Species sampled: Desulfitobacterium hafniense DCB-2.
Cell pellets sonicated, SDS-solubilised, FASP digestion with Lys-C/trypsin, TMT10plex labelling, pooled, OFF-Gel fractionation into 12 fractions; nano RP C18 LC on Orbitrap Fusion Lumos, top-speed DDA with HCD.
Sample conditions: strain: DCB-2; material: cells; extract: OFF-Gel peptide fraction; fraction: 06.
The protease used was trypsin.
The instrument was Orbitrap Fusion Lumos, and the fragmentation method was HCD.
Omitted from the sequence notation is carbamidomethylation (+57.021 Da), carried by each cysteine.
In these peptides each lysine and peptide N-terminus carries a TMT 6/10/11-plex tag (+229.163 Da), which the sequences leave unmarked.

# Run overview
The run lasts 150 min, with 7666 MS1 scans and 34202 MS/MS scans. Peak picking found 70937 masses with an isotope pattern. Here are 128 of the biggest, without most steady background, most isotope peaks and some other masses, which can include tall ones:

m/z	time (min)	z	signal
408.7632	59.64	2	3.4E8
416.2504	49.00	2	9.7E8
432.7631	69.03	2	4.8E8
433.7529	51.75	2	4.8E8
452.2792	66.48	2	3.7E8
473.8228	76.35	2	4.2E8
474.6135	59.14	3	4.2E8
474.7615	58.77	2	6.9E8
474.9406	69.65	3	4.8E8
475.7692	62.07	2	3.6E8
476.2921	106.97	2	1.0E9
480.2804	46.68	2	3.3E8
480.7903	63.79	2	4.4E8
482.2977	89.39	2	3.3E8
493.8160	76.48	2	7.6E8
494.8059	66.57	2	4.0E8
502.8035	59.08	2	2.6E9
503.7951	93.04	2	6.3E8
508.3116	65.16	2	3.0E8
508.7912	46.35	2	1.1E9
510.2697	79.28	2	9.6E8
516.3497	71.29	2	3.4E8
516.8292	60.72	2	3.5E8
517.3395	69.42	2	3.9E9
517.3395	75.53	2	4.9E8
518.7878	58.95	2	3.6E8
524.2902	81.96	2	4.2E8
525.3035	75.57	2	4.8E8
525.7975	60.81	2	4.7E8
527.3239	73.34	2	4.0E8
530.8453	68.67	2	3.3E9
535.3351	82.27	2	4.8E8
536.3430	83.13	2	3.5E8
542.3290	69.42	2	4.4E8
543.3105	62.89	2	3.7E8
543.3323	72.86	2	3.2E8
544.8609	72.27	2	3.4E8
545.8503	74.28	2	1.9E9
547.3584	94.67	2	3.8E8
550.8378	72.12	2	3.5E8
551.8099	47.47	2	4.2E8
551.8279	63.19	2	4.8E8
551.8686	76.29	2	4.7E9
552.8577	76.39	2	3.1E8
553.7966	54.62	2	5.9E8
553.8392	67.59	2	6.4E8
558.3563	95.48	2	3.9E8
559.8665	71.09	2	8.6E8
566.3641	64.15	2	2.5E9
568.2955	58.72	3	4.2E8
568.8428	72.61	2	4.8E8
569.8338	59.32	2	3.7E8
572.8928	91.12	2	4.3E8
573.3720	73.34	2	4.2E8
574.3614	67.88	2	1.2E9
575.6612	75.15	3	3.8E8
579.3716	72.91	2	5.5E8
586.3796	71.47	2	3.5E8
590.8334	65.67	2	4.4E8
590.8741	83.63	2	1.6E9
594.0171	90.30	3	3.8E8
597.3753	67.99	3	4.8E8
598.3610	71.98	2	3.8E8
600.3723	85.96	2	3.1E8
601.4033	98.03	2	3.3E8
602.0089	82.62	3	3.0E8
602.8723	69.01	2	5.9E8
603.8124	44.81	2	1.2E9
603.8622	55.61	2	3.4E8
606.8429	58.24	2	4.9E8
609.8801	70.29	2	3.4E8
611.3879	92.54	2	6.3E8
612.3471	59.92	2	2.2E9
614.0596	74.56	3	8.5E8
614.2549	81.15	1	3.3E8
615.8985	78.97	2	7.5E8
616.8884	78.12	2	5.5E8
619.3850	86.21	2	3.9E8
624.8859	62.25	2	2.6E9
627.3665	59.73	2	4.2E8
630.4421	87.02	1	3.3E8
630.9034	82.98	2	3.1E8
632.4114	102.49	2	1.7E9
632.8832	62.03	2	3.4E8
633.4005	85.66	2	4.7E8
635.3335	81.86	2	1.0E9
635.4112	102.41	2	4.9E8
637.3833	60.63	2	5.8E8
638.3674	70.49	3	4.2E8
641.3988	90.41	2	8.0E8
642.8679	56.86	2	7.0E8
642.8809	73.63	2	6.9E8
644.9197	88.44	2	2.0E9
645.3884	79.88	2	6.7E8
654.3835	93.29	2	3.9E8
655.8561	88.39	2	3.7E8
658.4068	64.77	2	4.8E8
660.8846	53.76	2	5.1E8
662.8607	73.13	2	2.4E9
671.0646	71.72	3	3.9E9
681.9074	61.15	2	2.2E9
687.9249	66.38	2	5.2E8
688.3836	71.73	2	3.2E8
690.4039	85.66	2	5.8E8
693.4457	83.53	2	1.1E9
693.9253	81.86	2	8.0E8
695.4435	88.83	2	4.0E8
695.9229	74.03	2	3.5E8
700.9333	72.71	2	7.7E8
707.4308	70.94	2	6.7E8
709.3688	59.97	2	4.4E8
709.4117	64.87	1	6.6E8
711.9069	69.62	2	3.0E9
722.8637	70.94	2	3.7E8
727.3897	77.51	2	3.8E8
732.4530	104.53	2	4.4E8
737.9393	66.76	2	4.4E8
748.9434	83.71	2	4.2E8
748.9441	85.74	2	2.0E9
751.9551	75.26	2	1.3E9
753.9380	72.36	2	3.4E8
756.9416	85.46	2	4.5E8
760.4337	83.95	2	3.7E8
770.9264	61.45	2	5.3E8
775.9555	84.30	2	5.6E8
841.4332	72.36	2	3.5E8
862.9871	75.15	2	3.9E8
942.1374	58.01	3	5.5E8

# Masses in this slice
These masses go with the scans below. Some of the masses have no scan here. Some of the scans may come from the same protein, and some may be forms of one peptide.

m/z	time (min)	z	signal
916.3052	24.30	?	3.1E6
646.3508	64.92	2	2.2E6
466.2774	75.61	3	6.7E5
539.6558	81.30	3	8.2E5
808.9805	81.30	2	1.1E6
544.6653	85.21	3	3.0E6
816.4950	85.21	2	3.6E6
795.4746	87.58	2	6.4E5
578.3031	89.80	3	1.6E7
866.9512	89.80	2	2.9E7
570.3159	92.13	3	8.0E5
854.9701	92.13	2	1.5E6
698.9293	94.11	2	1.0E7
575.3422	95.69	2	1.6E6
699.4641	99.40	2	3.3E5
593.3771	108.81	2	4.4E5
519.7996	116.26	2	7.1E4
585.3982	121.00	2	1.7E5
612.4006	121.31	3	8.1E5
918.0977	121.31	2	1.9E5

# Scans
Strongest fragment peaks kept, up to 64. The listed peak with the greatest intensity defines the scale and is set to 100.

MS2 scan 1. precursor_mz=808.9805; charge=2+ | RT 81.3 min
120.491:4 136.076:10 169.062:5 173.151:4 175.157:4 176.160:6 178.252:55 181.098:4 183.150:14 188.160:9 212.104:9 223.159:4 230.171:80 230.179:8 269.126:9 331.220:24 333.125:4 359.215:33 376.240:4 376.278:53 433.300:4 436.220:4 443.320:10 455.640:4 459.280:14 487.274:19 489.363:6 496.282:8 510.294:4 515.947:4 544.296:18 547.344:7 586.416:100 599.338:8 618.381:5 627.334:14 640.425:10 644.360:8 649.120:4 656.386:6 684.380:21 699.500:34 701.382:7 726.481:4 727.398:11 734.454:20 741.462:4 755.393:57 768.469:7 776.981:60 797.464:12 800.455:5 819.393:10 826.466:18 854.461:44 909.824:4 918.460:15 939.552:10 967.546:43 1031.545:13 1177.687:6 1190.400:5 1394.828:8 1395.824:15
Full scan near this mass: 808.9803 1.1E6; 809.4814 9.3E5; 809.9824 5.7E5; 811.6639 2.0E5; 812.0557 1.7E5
Annotation: {"376.28": "y1", "489.36": "y2", "586.42": "y3", "699.50": "y4", "359.22": "b1", "487.27": "b2", "544.30": "b3", "819.39": "b5", "918.46": "b6", "1031.55": "b7", "627.33": "b4-CH4SO", "755.39": "b5-CH4SO", "854.46": "b6-CH4SO", "967.55": "b7-CH4SO", "1177.69": "b9-CH4SO", "331.22": "a1", "459.28": "a2", "776.98": "precursor-CH4SO(2+)", "333.13": "QGM[Oxidation] internal", "230.17": "whole tag"}
First choice: EQGM[Oxidation]QVLPIK, 0.99
From: ATP phosphoribosyltransferase (hisG, B8FP18)

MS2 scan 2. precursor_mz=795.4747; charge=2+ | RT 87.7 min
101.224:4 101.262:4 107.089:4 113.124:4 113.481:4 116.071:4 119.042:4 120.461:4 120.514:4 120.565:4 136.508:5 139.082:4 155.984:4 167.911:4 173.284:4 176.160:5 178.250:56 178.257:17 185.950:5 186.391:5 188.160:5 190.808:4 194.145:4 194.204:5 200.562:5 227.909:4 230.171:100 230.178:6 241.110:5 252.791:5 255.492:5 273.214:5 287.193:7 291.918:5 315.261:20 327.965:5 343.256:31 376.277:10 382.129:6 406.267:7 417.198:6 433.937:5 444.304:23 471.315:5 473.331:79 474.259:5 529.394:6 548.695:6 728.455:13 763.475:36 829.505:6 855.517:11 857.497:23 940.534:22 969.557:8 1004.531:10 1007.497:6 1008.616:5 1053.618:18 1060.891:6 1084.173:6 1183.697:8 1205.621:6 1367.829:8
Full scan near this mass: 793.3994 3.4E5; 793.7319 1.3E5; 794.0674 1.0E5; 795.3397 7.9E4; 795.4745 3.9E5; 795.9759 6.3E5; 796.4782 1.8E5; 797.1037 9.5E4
Annotation: {"376.28": "y1", "473.33": "y2", "343.26": "b1", "444.30": "b2", "728.46": "b5", "857.50": "b6", "1004.53": "b7", "855.52": "y6-CH4SO", "969.56": "y7-CH4SO", "1183.70": "y9-CH4SO", "940.53": "b7-CH4SO", "1053.62": "b8-CH4SO", "315.26": "a1", "529.39": "a3", "829.51": "a6", "763.48": "precursor-CH4SO(2+)", "230.17": "whole tag"}
First choice: ITINGEM[Oxidation]IPK, 0.99
From: tetrahydrofolate synthase (Dhaf_4360, B8FVG3)

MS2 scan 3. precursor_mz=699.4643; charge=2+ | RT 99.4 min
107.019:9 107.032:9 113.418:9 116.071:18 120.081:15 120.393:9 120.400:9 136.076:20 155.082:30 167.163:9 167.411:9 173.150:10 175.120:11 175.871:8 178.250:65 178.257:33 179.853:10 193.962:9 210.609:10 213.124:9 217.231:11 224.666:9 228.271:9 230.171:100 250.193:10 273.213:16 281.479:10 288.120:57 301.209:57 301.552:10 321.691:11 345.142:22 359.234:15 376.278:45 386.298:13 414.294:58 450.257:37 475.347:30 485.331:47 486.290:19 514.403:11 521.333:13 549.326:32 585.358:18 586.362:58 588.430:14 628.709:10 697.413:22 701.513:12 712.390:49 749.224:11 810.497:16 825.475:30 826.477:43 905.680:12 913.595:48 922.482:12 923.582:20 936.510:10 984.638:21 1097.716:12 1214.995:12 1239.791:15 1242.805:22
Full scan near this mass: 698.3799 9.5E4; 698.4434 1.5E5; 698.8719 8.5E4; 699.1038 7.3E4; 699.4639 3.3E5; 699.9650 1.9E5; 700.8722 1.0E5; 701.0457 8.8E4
Annotation: {"376.28": "y1", "475.35": "y2", "588.43": "y3", "701.51": "y4", "913.60": "y6", "984.64": "y7", "1097.72": "y8", "301.21": "b1", "414.29": "b2", "485.33": "b3", "697.41": "b5", "810.50": "b6", "923.58": "b7", "273.21": "a1", "386.30": "a2", "230.17": "whole tag"}
First choice: AIAPDLLVK, 0.99
From: Transcriptional regulator, LysR family (Dhaf_3736, B8FRJ2)

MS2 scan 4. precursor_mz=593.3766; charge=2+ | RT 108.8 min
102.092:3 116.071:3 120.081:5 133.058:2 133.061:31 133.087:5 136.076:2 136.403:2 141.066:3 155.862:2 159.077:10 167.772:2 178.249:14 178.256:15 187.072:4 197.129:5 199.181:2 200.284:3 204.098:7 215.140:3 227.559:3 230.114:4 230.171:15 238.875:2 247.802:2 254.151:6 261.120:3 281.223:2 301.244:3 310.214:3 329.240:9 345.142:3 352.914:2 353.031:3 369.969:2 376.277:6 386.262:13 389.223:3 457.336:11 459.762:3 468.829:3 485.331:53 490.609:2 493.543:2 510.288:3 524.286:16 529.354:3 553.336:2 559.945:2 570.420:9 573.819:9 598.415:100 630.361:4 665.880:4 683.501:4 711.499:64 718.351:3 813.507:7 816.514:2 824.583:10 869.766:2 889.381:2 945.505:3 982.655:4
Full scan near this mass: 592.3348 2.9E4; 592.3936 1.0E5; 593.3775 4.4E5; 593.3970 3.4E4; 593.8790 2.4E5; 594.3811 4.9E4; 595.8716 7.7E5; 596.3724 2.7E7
Annotation: {"133.06": "y1", "204.10": "y2", "261.12": "y3", "329.24": "b1", "386.26": "b2", "485.33": "b3", "598.42": "b4", "711.50": "b5", "824.58": "b6", "982.66": "b8", "187.07": "y2-NH3", "345.14": "y4-NH3", "301.24": "a1", "457.34": "a3", "570.42": "a4", "683.50": "a5", "141.07": "TG-H2O internal", "159.08": "TG internal", "197.13": "LT-H2O internal", "215.14": "LT internal", "230.11": "TGA internal", "230.17": "whole tag"}
First choice: VGVIILTGAN, 0.99
From: 1,4-dihydroxy-2-naphthoyl-CoA synthase (menB, B8FTZ0)

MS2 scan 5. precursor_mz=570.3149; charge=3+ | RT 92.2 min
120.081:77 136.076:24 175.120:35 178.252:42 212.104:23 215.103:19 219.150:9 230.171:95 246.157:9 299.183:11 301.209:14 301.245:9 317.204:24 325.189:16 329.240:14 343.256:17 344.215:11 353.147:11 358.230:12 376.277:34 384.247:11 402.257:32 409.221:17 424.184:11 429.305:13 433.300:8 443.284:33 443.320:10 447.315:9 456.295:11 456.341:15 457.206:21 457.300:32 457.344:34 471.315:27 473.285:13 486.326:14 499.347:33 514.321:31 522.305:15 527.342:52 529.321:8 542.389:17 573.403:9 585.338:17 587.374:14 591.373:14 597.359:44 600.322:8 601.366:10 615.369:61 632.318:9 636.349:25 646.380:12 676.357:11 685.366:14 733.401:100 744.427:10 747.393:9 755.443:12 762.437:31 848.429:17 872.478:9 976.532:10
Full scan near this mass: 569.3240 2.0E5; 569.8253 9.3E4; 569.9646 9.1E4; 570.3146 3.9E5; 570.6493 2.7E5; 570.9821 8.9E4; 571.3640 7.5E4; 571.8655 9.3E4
Annotation: {"175.12": "y1", "246.16": "y2", "409.22": "y3", "522.31": "y4", "636.35": "y5", "733.40": "y6", "848.43": "y7", "329.24": "b1", "443.28": "b2", "514.32": "b3", "615.37": "b4", "762.44": "b5", "976.53": "b7", "597.36": "b4-H2O", "744.43": "b5-H2O", "301.25": "a1", "486.33": "a3", "587.37": "a4", "212.10": "PN internal", "215.10": "VD internal", "325.19": "PNI internal", "120.08": "immonium F", "136.08": "immonium Y", "230.17": "whole tag"}
First choice: VNATFVDPNIYAR, 0.99
From: O-antigen polymerase (Dhaf_4498, B8FWK1)

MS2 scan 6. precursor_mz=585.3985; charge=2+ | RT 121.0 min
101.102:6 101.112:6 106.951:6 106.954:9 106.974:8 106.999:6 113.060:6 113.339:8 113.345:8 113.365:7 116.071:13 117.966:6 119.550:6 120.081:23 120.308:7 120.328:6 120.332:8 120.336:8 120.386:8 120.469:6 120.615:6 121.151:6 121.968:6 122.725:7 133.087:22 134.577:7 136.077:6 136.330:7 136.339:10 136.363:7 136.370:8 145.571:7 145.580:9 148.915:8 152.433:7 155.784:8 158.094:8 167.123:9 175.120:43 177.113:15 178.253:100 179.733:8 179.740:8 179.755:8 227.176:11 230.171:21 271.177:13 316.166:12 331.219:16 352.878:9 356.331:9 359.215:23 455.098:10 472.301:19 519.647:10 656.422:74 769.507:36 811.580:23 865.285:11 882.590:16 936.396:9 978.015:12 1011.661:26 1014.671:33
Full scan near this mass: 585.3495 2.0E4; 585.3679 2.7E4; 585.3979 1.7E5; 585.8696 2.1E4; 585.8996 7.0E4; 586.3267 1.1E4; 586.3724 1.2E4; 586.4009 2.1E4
Annotation: {"175.12": "y1", "811.58": "y7", "359.22": "b1", "472.30": "b2", "656.42": "b4", "769.51": "b5", "882.59": "b6", "158.09": "y1-NH3", "271.18": "y2-NH3", "331.22": "a1", "230.17": "whole tag"}
First choice: EILAILLR, 0.98
From: UPF0758 protein Dhaf_4352 (Dhaf_4352, B8FVF5)

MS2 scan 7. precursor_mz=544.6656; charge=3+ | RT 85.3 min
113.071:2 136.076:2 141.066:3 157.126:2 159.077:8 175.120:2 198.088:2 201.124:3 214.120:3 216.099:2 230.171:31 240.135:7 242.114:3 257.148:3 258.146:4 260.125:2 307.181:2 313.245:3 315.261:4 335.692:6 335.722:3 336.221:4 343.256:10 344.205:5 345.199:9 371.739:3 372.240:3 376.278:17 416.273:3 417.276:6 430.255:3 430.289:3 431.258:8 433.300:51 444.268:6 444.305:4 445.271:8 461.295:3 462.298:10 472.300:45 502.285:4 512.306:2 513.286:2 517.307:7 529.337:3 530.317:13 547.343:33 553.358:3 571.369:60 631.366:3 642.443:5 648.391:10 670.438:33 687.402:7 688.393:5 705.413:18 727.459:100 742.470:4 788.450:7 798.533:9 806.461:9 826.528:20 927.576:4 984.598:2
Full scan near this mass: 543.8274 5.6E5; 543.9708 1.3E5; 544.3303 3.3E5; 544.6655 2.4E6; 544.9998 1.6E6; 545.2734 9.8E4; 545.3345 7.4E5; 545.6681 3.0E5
Annotation: {"376.28": "y1", "433.30": "y2", "547.34": "y3", "648.39": "y4", "705.41": "y5", "806.46": "y6", "343.26": "b1", "472.30": "b2", "571.37": "b3", "670.44": "b4", "727.46": "b5", "826.53": "b6", "927.58": "b7", "984.60": "b8", "416.27": "y2-NH3", "529.34": "y3-H2O", "530.32": "y3-NH3", "631.37": "y4-NH3", "687.40": "y5-H2O", "688.39": "y5-NH3", "344.21": "y5-H2O(2+)", "788.45": "y6-H2O", "444.27": "y7-H2O(2+)", "553.36": "b3-H2O", "315.26": "a1", "444.31": "a2", "642.44": "a4", "798.53": "a6", "141.07": "TG-H2O internal", "159.08": "TG internal", "198.09": "TN-H2O internal", "201.12": "VT internal", "216.10": "TN internal", "240.14": "GVT-H2O internal", "242.11": "TGT-H2O internal", "258.15": "GVT internal", "260.13": "TGT internal", "230.17": "whole tag"}
First choice: LEVVGVTGTNGK, 0.99
From: UDP-N-acetylmuramoyl-L-alanyl-D-glutamate--2,6-diaminopimelate ligase (murE, B8FT61)

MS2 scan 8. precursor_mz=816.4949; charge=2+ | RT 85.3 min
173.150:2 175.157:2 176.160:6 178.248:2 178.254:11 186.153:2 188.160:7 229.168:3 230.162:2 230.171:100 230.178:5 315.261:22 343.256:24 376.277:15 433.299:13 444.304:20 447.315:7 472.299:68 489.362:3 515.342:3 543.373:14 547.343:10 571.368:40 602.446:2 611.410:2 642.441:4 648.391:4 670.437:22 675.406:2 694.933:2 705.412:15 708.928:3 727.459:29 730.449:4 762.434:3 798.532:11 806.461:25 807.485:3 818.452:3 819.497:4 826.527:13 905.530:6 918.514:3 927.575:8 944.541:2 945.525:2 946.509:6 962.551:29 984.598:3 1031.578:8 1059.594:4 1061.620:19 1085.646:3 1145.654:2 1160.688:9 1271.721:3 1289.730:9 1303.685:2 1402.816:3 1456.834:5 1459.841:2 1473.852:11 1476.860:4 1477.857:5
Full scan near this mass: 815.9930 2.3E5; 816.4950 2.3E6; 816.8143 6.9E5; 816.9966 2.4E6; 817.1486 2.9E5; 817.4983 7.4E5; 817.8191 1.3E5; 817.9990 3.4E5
Same neutral mass as scan 7, in a different charge state and at about the same time. Recurring here: that scan's b7, b8, y1, y2, y3, y4, y5 and y6.
Annotation: {"376.28": "y1", "433.30": "y2", "547.34": "y3", "648.39": "y4", "705.41": "y5", "806.46": "y6", "905.53": "y7", "962.55": "y8", "1061.62": "y9", "1160.69": "y10", "1289.73": "y11", "343.26": "b1", "472.30": "b2", "571.37": "b3", "670.44": "b4", "727.46": "b5", "826.53": "b6", "927.58": "b7", "984.60": "b8", "1085.65": "b9", "944.54": "y8-H2O", "945.53": "y8-NH3", "1271.72": "y11-H2O", "315.26": "a1", "444.30": "a2", "543.37": "a3", "642.44": "a4", "798.53": "a6", "807.49": "precursor-H2O(2+)", "230.17": "whole tag"}
First choice: LEVVGVTGTNGK, 0.99
From: UDP-N-acetylmuramoyl-L-alanyl-D-glutamate--2,6-diaminopimelate ligase (murE, B8FT61)

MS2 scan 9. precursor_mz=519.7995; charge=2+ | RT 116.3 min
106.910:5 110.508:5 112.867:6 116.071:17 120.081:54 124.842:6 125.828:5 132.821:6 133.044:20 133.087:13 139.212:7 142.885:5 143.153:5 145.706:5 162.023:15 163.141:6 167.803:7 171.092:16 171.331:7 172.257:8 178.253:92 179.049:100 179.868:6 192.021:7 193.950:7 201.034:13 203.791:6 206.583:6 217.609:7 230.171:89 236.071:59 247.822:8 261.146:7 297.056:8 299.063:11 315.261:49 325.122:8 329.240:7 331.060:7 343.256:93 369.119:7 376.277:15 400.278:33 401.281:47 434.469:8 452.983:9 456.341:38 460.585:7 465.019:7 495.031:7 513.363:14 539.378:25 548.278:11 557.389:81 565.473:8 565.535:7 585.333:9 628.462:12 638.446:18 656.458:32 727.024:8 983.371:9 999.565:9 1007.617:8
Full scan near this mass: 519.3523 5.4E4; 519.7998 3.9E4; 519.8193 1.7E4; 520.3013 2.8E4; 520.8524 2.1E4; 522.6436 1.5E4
Annotation: {"179.05": "y1", "236.07": "y2", "343.26": "b1", "456.34": "b2", "557.39": "b3", "656.46": "b4", "539.38": "b3-H2O", "638.45": "b4-H2O", "315.26": "a1", "628.46": "a4", "120.08": "immonium F", "133.04": "immonium C(cam)", "230.17": "whole tag"}
First choice: LITVFGC, 0.99
From: UDP-N-acetylmuramoyl-L-alanyl-D-glutamate--2,6-diaminopimelate ligase (murE, B8FT61)

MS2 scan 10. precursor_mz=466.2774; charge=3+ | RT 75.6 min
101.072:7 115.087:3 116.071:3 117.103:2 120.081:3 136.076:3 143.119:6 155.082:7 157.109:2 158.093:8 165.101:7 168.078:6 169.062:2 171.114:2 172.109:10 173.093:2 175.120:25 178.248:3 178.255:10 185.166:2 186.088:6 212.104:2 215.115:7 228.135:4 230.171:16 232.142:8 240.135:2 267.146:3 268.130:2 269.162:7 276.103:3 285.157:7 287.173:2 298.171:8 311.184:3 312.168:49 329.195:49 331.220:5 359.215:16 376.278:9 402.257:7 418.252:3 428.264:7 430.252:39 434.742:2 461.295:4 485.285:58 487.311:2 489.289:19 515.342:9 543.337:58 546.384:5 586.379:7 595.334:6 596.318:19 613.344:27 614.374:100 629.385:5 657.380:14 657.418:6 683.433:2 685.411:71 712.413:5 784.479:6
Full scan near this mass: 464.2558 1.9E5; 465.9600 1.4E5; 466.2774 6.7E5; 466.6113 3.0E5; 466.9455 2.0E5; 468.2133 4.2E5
Annotation: {"175.12": "y1", "232.14": "y2", "329.20": "y3", "165.10": "y3(2+)", "428.26": "y4", "485.29": "y5", "613.34": "y6", "712.41": "y7", "359.22": "b1", "430.25": "b2", "543.34": "b3", "614.37": "b4", "685.41": "b5", "784.48": "b6", "157.11": "y1-H2O", "158.09": "y1-NH3", "215.12": "y2-NH3", "311.18": "y3-H2O", "312.17": "y3-NH3", "596.32": "y6-NH3", "331.22": "a1", "402.26": "a2", "515.34": "a3", "586.38": "a4", "657.42": "a5", "143.12": "AV-CO internal", "155.08": "PG internal", "171.11": "AV internal", "186.09": "QG internal", "228.14": "VQ internal", "285.16": "VQG internal", "101.07": "immonium Q", "230.17": "whole tag"}
First choice: EALAAVQGVPGR, 0.99
From: UDP-N-acetylmuramoyl-L-alanyl-D-glutamate--2,6-diaminopimelate ligase (murE, B8FT61)

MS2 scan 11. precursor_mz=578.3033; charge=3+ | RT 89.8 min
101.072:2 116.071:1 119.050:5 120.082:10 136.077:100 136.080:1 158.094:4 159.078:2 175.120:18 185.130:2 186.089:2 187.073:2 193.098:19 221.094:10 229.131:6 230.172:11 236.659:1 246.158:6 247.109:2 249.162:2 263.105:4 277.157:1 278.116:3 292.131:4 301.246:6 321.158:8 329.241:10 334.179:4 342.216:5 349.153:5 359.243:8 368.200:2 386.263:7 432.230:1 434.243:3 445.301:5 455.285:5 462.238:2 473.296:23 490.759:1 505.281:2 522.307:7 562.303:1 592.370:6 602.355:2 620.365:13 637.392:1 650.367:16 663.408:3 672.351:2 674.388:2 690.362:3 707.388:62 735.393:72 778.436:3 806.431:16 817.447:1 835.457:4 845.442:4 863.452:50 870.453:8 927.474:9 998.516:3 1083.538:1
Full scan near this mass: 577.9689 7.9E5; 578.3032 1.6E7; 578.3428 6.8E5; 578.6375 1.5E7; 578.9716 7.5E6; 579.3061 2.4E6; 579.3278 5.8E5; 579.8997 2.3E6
Annotation: {"175.12": "y1", "246.16": "y2", "359.24": "y3", "522.31": "y4", "650.37": "y6", "707.39": "y7", "870.45": "y8", "927.47": "y9", "998.52": "y10", "329.24": "b1", "386.26": "b2", "473.30": "b3", "620.37": "b4", "735.39": "b5", "806.43": "b6", "863.45": "b7", "1083.54": "b9", "158.09": "y1-NH3", "229.13": "y2-NH3", "342.22": "y3-NH3", "505.28": "y4-NH3", "562.30": "y5-NH3", "690.36": "y7-NH3", "455.29": "b3-H2O", "602.36": "b4-H2O", "845.44": "b7-H2O", "301.25": "a1", "445.30": "a3", "592.37": "a4", "778.44": "a6", "835.46": "a7", "159.08": "DA-CO internal", "185.13": "LA internal", "186.09": "GAG internal", "187.07": "DA internal", "193.10": "GY-CO internal", "221.09": "GY internal", "249.16": "YL-CO internal", "263.11": "FD internal", "277.16": "YL internal", "278.12": "GYG internal", "292.13": "GSF internal", "334.18": "GYL internal", "349.15": "AGYG internal", "120.08": "immonium F", "136.08": "immonium Y", "230.17": "whole tag"}
First choice: VGSFDAGYGAGYLAR, 0.99
From: 1,4-dihydroxy-2-naphthoyl-CoA synthase (menB, B8FTZ0)

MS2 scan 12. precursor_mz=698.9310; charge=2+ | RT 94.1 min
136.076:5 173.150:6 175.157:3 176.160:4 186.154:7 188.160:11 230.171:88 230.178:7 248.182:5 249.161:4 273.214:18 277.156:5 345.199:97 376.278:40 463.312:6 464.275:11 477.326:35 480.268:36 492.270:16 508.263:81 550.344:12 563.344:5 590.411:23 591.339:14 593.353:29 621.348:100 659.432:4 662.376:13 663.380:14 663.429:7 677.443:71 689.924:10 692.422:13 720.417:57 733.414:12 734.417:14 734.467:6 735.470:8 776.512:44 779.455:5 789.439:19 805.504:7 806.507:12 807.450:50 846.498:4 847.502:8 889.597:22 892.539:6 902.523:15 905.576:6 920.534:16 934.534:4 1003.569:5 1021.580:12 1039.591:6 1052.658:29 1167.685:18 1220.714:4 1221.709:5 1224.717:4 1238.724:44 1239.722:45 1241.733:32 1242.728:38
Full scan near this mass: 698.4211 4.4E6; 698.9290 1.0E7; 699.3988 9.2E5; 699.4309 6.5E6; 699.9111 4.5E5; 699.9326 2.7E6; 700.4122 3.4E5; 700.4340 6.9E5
Annotation: {"376.28": "y1", "477.33": "y2", "590.41": "y3", "677.44": "y4", "776.51": "y5", "889.60": "y6", "1052.66": "y7", "345.20": "b1", "508.26": "b2", "621.35": "b3", "720.42": "b4", "807.45": "b5", "920.53": "b6", "1021.58": "b7", "659.43": "y4-H2O", "789.44": "b5-H2O", "902.52": "b6-H2O", "1003.57": "b7-H2O", "480.27": "a2", "593.35": "a3", "692.42": "a4", "779.46": "a5", "892.54": "a6", "689.92": "precursor-H2O(2+)", "249.16": "YL-CO internal", "277.16": "YL internal", "136.08": "immonium Y", "230.17": "whole tag"}
First choice: DYLVSLTK, 0.99
From: tetrahydrofolate synthase (Dhaf_4360, B8FVG3)

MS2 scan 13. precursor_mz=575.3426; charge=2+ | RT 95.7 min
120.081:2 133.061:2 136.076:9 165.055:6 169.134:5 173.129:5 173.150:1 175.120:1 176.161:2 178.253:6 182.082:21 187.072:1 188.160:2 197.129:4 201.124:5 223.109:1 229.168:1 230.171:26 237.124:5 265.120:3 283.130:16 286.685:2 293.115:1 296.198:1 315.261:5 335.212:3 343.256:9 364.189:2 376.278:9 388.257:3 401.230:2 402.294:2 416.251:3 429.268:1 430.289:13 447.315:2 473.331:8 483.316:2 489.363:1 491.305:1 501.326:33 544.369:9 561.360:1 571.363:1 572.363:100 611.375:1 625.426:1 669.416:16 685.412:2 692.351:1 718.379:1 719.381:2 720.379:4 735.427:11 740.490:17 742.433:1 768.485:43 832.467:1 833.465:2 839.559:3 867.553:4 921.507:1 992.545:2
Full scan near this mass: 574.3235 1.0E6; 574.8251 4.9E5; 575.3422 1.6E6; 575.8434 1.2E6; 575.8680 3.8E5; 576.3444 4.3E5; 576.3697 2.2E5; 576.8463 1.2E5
Annotation: {"182.08": "y1", "283.13": "y2", "343.26": "b1", "430.29": "b2", "501.33": "b3", "572.36": "b4", "669.42": "b5", "768.49": "b6", "867.55": "b7", "265.12": "y2-H2O", "364.19": "y3-H2O", "483.32": "b3-H2O", "315.26": "a1", "402.29": "a2", "473.33": "a3", "544.37": "a4", "740.49": "a6", "839.56": "a7", "169.13": "PV-CO internal", "173.13": "VT-CO internal", "197.13": "PV internal", "201.12": "VT internal", "296.20": "PVV internal", "136.08": "immonium Y", "230.17": "whole tag"}
First choice: LSAAPVVTY, 0.99
From: UDP-N-acetylmuramoyl-L-alanyl-D-glutamate--2,6-diaminopimelate ligase (murE, B8FT61)

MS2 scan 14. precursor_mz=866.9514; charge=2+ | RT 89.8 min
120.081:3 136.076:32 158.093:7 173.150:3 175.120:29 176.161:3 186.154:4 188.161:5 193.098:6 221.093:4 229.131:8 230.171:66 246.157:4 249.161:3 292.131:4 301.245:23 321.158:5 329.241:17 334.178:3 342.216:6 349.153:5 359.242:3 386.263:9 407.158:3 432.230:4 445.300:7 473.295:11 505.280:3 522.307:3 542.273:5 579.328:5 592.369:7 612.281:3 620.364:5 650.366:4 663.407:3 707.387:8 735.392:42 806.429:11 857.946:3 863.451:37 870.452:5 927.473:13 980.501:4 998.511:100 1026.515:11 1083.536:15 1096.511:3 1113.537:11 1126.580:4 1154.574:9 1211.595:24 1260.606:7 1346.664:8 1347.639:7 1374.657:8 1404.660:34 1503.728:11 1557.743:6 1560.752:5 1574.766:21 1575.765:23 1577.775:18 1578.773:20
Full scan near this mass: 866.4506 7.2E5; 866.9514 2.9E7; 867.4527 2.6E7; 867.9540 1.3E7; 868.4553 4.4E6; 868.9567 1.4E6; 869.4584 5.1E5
The same neutral mass as scan 11, in a different charge state and at about the same time. Recurring here: scan 11's y2, y3, y4, y6, y7, y8, y9 and y10.
Annotation: {"175.12": "y1", "246.16": "y2", "359.24": "y3", "522.31": "y4", "579.33": "y5", "650.37": "y6", "707.39": "y7", "870.45": "y8", "927.47": "y9", "998.51": "y10", "1113.54": "y11", "1260.61": "y12", "1347.64": "y13", "1404.66": "y14", "329.24": "b1", "386.26": "b2", "473.30": "b3", "620.36": "b4", "735.39": "b5", "806.43": "b6", "863.45": "b7", "1026.52": "b8", "1083.54": "b9", "1154.57": "b10", "1211.60": "b11", "1374.66": "b12", "158.09": "y1-NH3", "229.13": "y2-NH3", "342.22": "y3-NH3", "505.28": "y4-NH3", "1096.51": "y11-NH3", "301.25": "a1", "445.30": "a3", "592.37": "a4", "1126.58": "a10", "1346.66": "a12", "857.95": "precursor-H2O(2+)", "193.10": "GY-CO internal", "221.09": "GY internal", "292.13": "GSF internal", "334.18": "GYL internal", "349.15": "AGYG internal", "407.16": "GSFD internal", "120.08": "immonium F", "136.08": "immonium Y", "230.17": "whole tag"}
First choice: VGSFDAGYGAGYLAR, 0.99
From: 1,4-dihydroxy-2-naphthoyl-CoA synthase (menB, B8FTZ0)

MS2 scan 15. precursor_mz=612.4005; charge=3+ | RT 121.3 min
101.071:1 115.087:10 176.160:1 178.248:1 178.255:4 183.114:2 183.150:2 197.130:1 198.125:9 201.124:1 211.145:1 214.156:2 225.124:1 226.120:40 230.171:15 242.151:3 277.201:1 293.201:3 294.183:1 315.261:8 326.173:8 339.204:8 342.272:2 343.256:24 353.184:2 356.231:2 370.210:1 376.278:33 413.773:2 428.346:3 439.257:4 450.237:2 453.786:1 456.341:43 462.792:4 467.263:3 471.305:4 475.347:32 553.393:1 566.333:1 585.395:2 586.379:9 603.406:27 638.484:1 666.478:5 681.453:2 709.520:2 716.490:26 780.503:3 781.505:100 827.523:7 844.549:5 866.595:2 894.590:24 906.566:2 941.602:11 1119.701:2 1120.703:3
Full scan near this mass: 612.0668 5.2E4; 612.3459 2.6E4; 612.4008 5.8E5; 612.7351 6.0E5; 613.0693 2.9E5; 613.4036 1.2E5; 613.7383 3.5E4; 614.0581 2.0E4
Annotation: {"376.28": "y1", "475.35": "y2", "603.41": "y3", "716.49": "y4", "844.55": "y5", "941.60": "y6", "471.31": "y6(2+)", "343.26": "b1", "456.34": "b2", "553.39": "b3", "666.48": "b4", "781.51": "b5", "894.59": "b6", "1119.70": "b8", "585.40": "y3-H2O", "586.38": "y3-NH3", "827.52": "y5-NH3", "462.79": "y6-NH3(2+)", "315.26": "a1", "428.35": "a2", "638.48": "a4", "866.60": "a6", "183.15": "LP-CO internal", "198.13": "PQ-CO internal", "211.15": "LP internal", "214.16": "QL-CO internal", "226.12": "PQ internal", "242.15": "QL internal", "326.17": "PLD internal", "339.20": "IPQ internal", "370.21": "QLQ internal", "439.26": "LPLD internal", "467.26": "PQLQ internal", "566.33": "PQLQV internal", "101.07": "immonium Q", "230.17": "whole tag", "1120.70": "b8 13C"}
First choice: ILPLDIPQLQVK, 0.99
From: UDP-N-acetylmuramoyl-L-alanyl-D-glutamate--2,6-diaminopimelate ligase (murE, B8FT61)

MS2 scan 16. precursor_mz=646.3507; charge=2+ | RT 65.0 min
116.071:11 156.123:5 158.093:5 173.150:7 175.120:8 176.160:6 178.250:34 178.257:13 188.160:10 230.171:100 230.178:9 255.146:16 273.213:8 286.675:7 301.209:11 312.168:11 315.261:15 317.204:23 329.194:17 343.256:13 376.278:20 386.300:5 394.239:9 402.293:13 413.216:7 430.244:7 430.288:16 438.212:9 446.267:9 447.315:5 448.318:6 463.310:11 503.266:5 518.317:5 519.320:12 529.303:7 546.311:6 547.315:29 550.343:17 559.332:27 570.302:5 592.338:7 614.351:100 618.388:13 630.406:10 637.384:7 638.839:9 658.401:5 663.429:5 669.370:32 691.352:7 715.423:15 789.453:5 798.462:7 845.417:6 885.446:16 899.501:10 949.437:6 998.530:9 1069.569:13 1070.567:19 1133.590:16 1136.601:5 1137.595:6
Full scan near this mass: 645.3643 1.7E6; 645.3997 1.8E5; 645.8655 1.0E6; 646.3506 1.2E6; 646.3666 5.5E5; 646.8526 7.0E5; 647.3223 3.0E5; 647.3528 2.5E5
Annotation: {"175.12": "y1", "329.19": "y3", "430.24": "y4", "949.44": "y9", "343.26": "b1", "559.33": "b3", "658.40": "b4", "715.42": "b5", "158.09": "y1-NH3", "255.15": "y2-NH3", "312.17": "y3-NH3", "413.22": "y4-NH3", "570.30": "y6-CH4SO", "669.37": "y7-CH4SO", "885.45": "y9-CH4SO", "798.46": "b6-CH4SO", "315.26": "a1", "630.41": "a4", "614.35": "precursor-CH4SO(2+)", "230.17": "whole tag"}
First choice: ITDVGM[Oxidation]TGPR, 0.99
From: Metallophosphoesterase (Dhaf_3102, B8G064)

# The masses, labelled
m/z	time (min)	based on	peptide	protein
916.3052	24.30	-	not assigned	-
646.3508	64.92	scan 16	ITDVGM[Oxidation]TGPR	Metallophosphoesterase (B8G064)
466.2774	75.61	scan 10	EALAAVQGVPGR	murE
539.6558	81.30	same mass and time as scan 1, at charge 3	EQGM[Oxidation]QVLPIK	hisG
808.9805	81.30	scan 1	EQGM[Oxidation]QVLPIK	hisG
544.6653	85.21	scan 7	LEVVGVTGTNGK	murE
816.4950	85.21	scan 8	LEVVGVTGTNGK	murE
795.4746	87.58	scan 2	ITINGEM[Oxidation]IPK	tetrahydrofolate synthase (B8FVG3)
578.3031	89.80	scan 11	VGSFDAGYGAGYLAR	menB
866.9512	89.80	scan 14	VGSFDAGYGAGYLAR	menB
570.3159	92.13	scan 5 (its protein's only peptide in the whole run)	VNATFVDPNIYAR	O-antigen polymerase (B8FWK1) (rests on one peptide)
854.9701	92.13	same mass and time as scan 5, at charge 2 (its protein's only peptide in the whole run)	VNATFVDPNIYAR	O-antigen polymerase (B8FWK1) (rests on one peptide)
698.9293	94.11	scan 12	DYLVSLTK	tetrahydrofolate synthase (B8FVG3)
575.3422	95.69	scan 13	LSAAPVVTY	murE
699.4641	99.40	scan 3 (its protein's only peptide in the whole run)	AIAPDLLVK	Transcriptional regulator, LysR family (B8FRJ2) (rests on one peptide)
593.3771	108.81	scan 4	VGVIILTGAN	menB
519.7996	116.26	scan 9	LITVFGC	murE
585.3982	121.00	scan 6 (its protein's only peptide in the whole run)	EILAILLR	Dhaf_4352 (rests on one peptide)
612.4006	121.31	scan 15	ILPLDIPQLQVK	murE
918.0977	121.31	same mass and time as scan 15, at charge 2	ILPLDIPQLQVK	murE

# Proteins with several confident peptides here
- Scans 2 and 12: 2 peptides of tetrahydrofolate synthase (Dhaf_4360, B8FVG3). These scans cover residues 33-40 and 108-117 of its 459 residues.
- Scans 4, 11 and 14: 2 peptides of 1,4-dihydroxy-2-naphthoyl-CoA synthase (menB, B8FTZ0). These scans cover residues 58-67 and 153-167 of its 279 residues.
- Scans 7, 8, 9, 10, 13 and 15: 5 peptides of UDP-N-acetylmuramoyl-L-alanyl-D-glutamate--2,6-diaminopimelate ligase (murE, B8FT61). These scans cover residues 76-87, 108-119, 255-263, 329-340 and 378-384 of its 495 residues.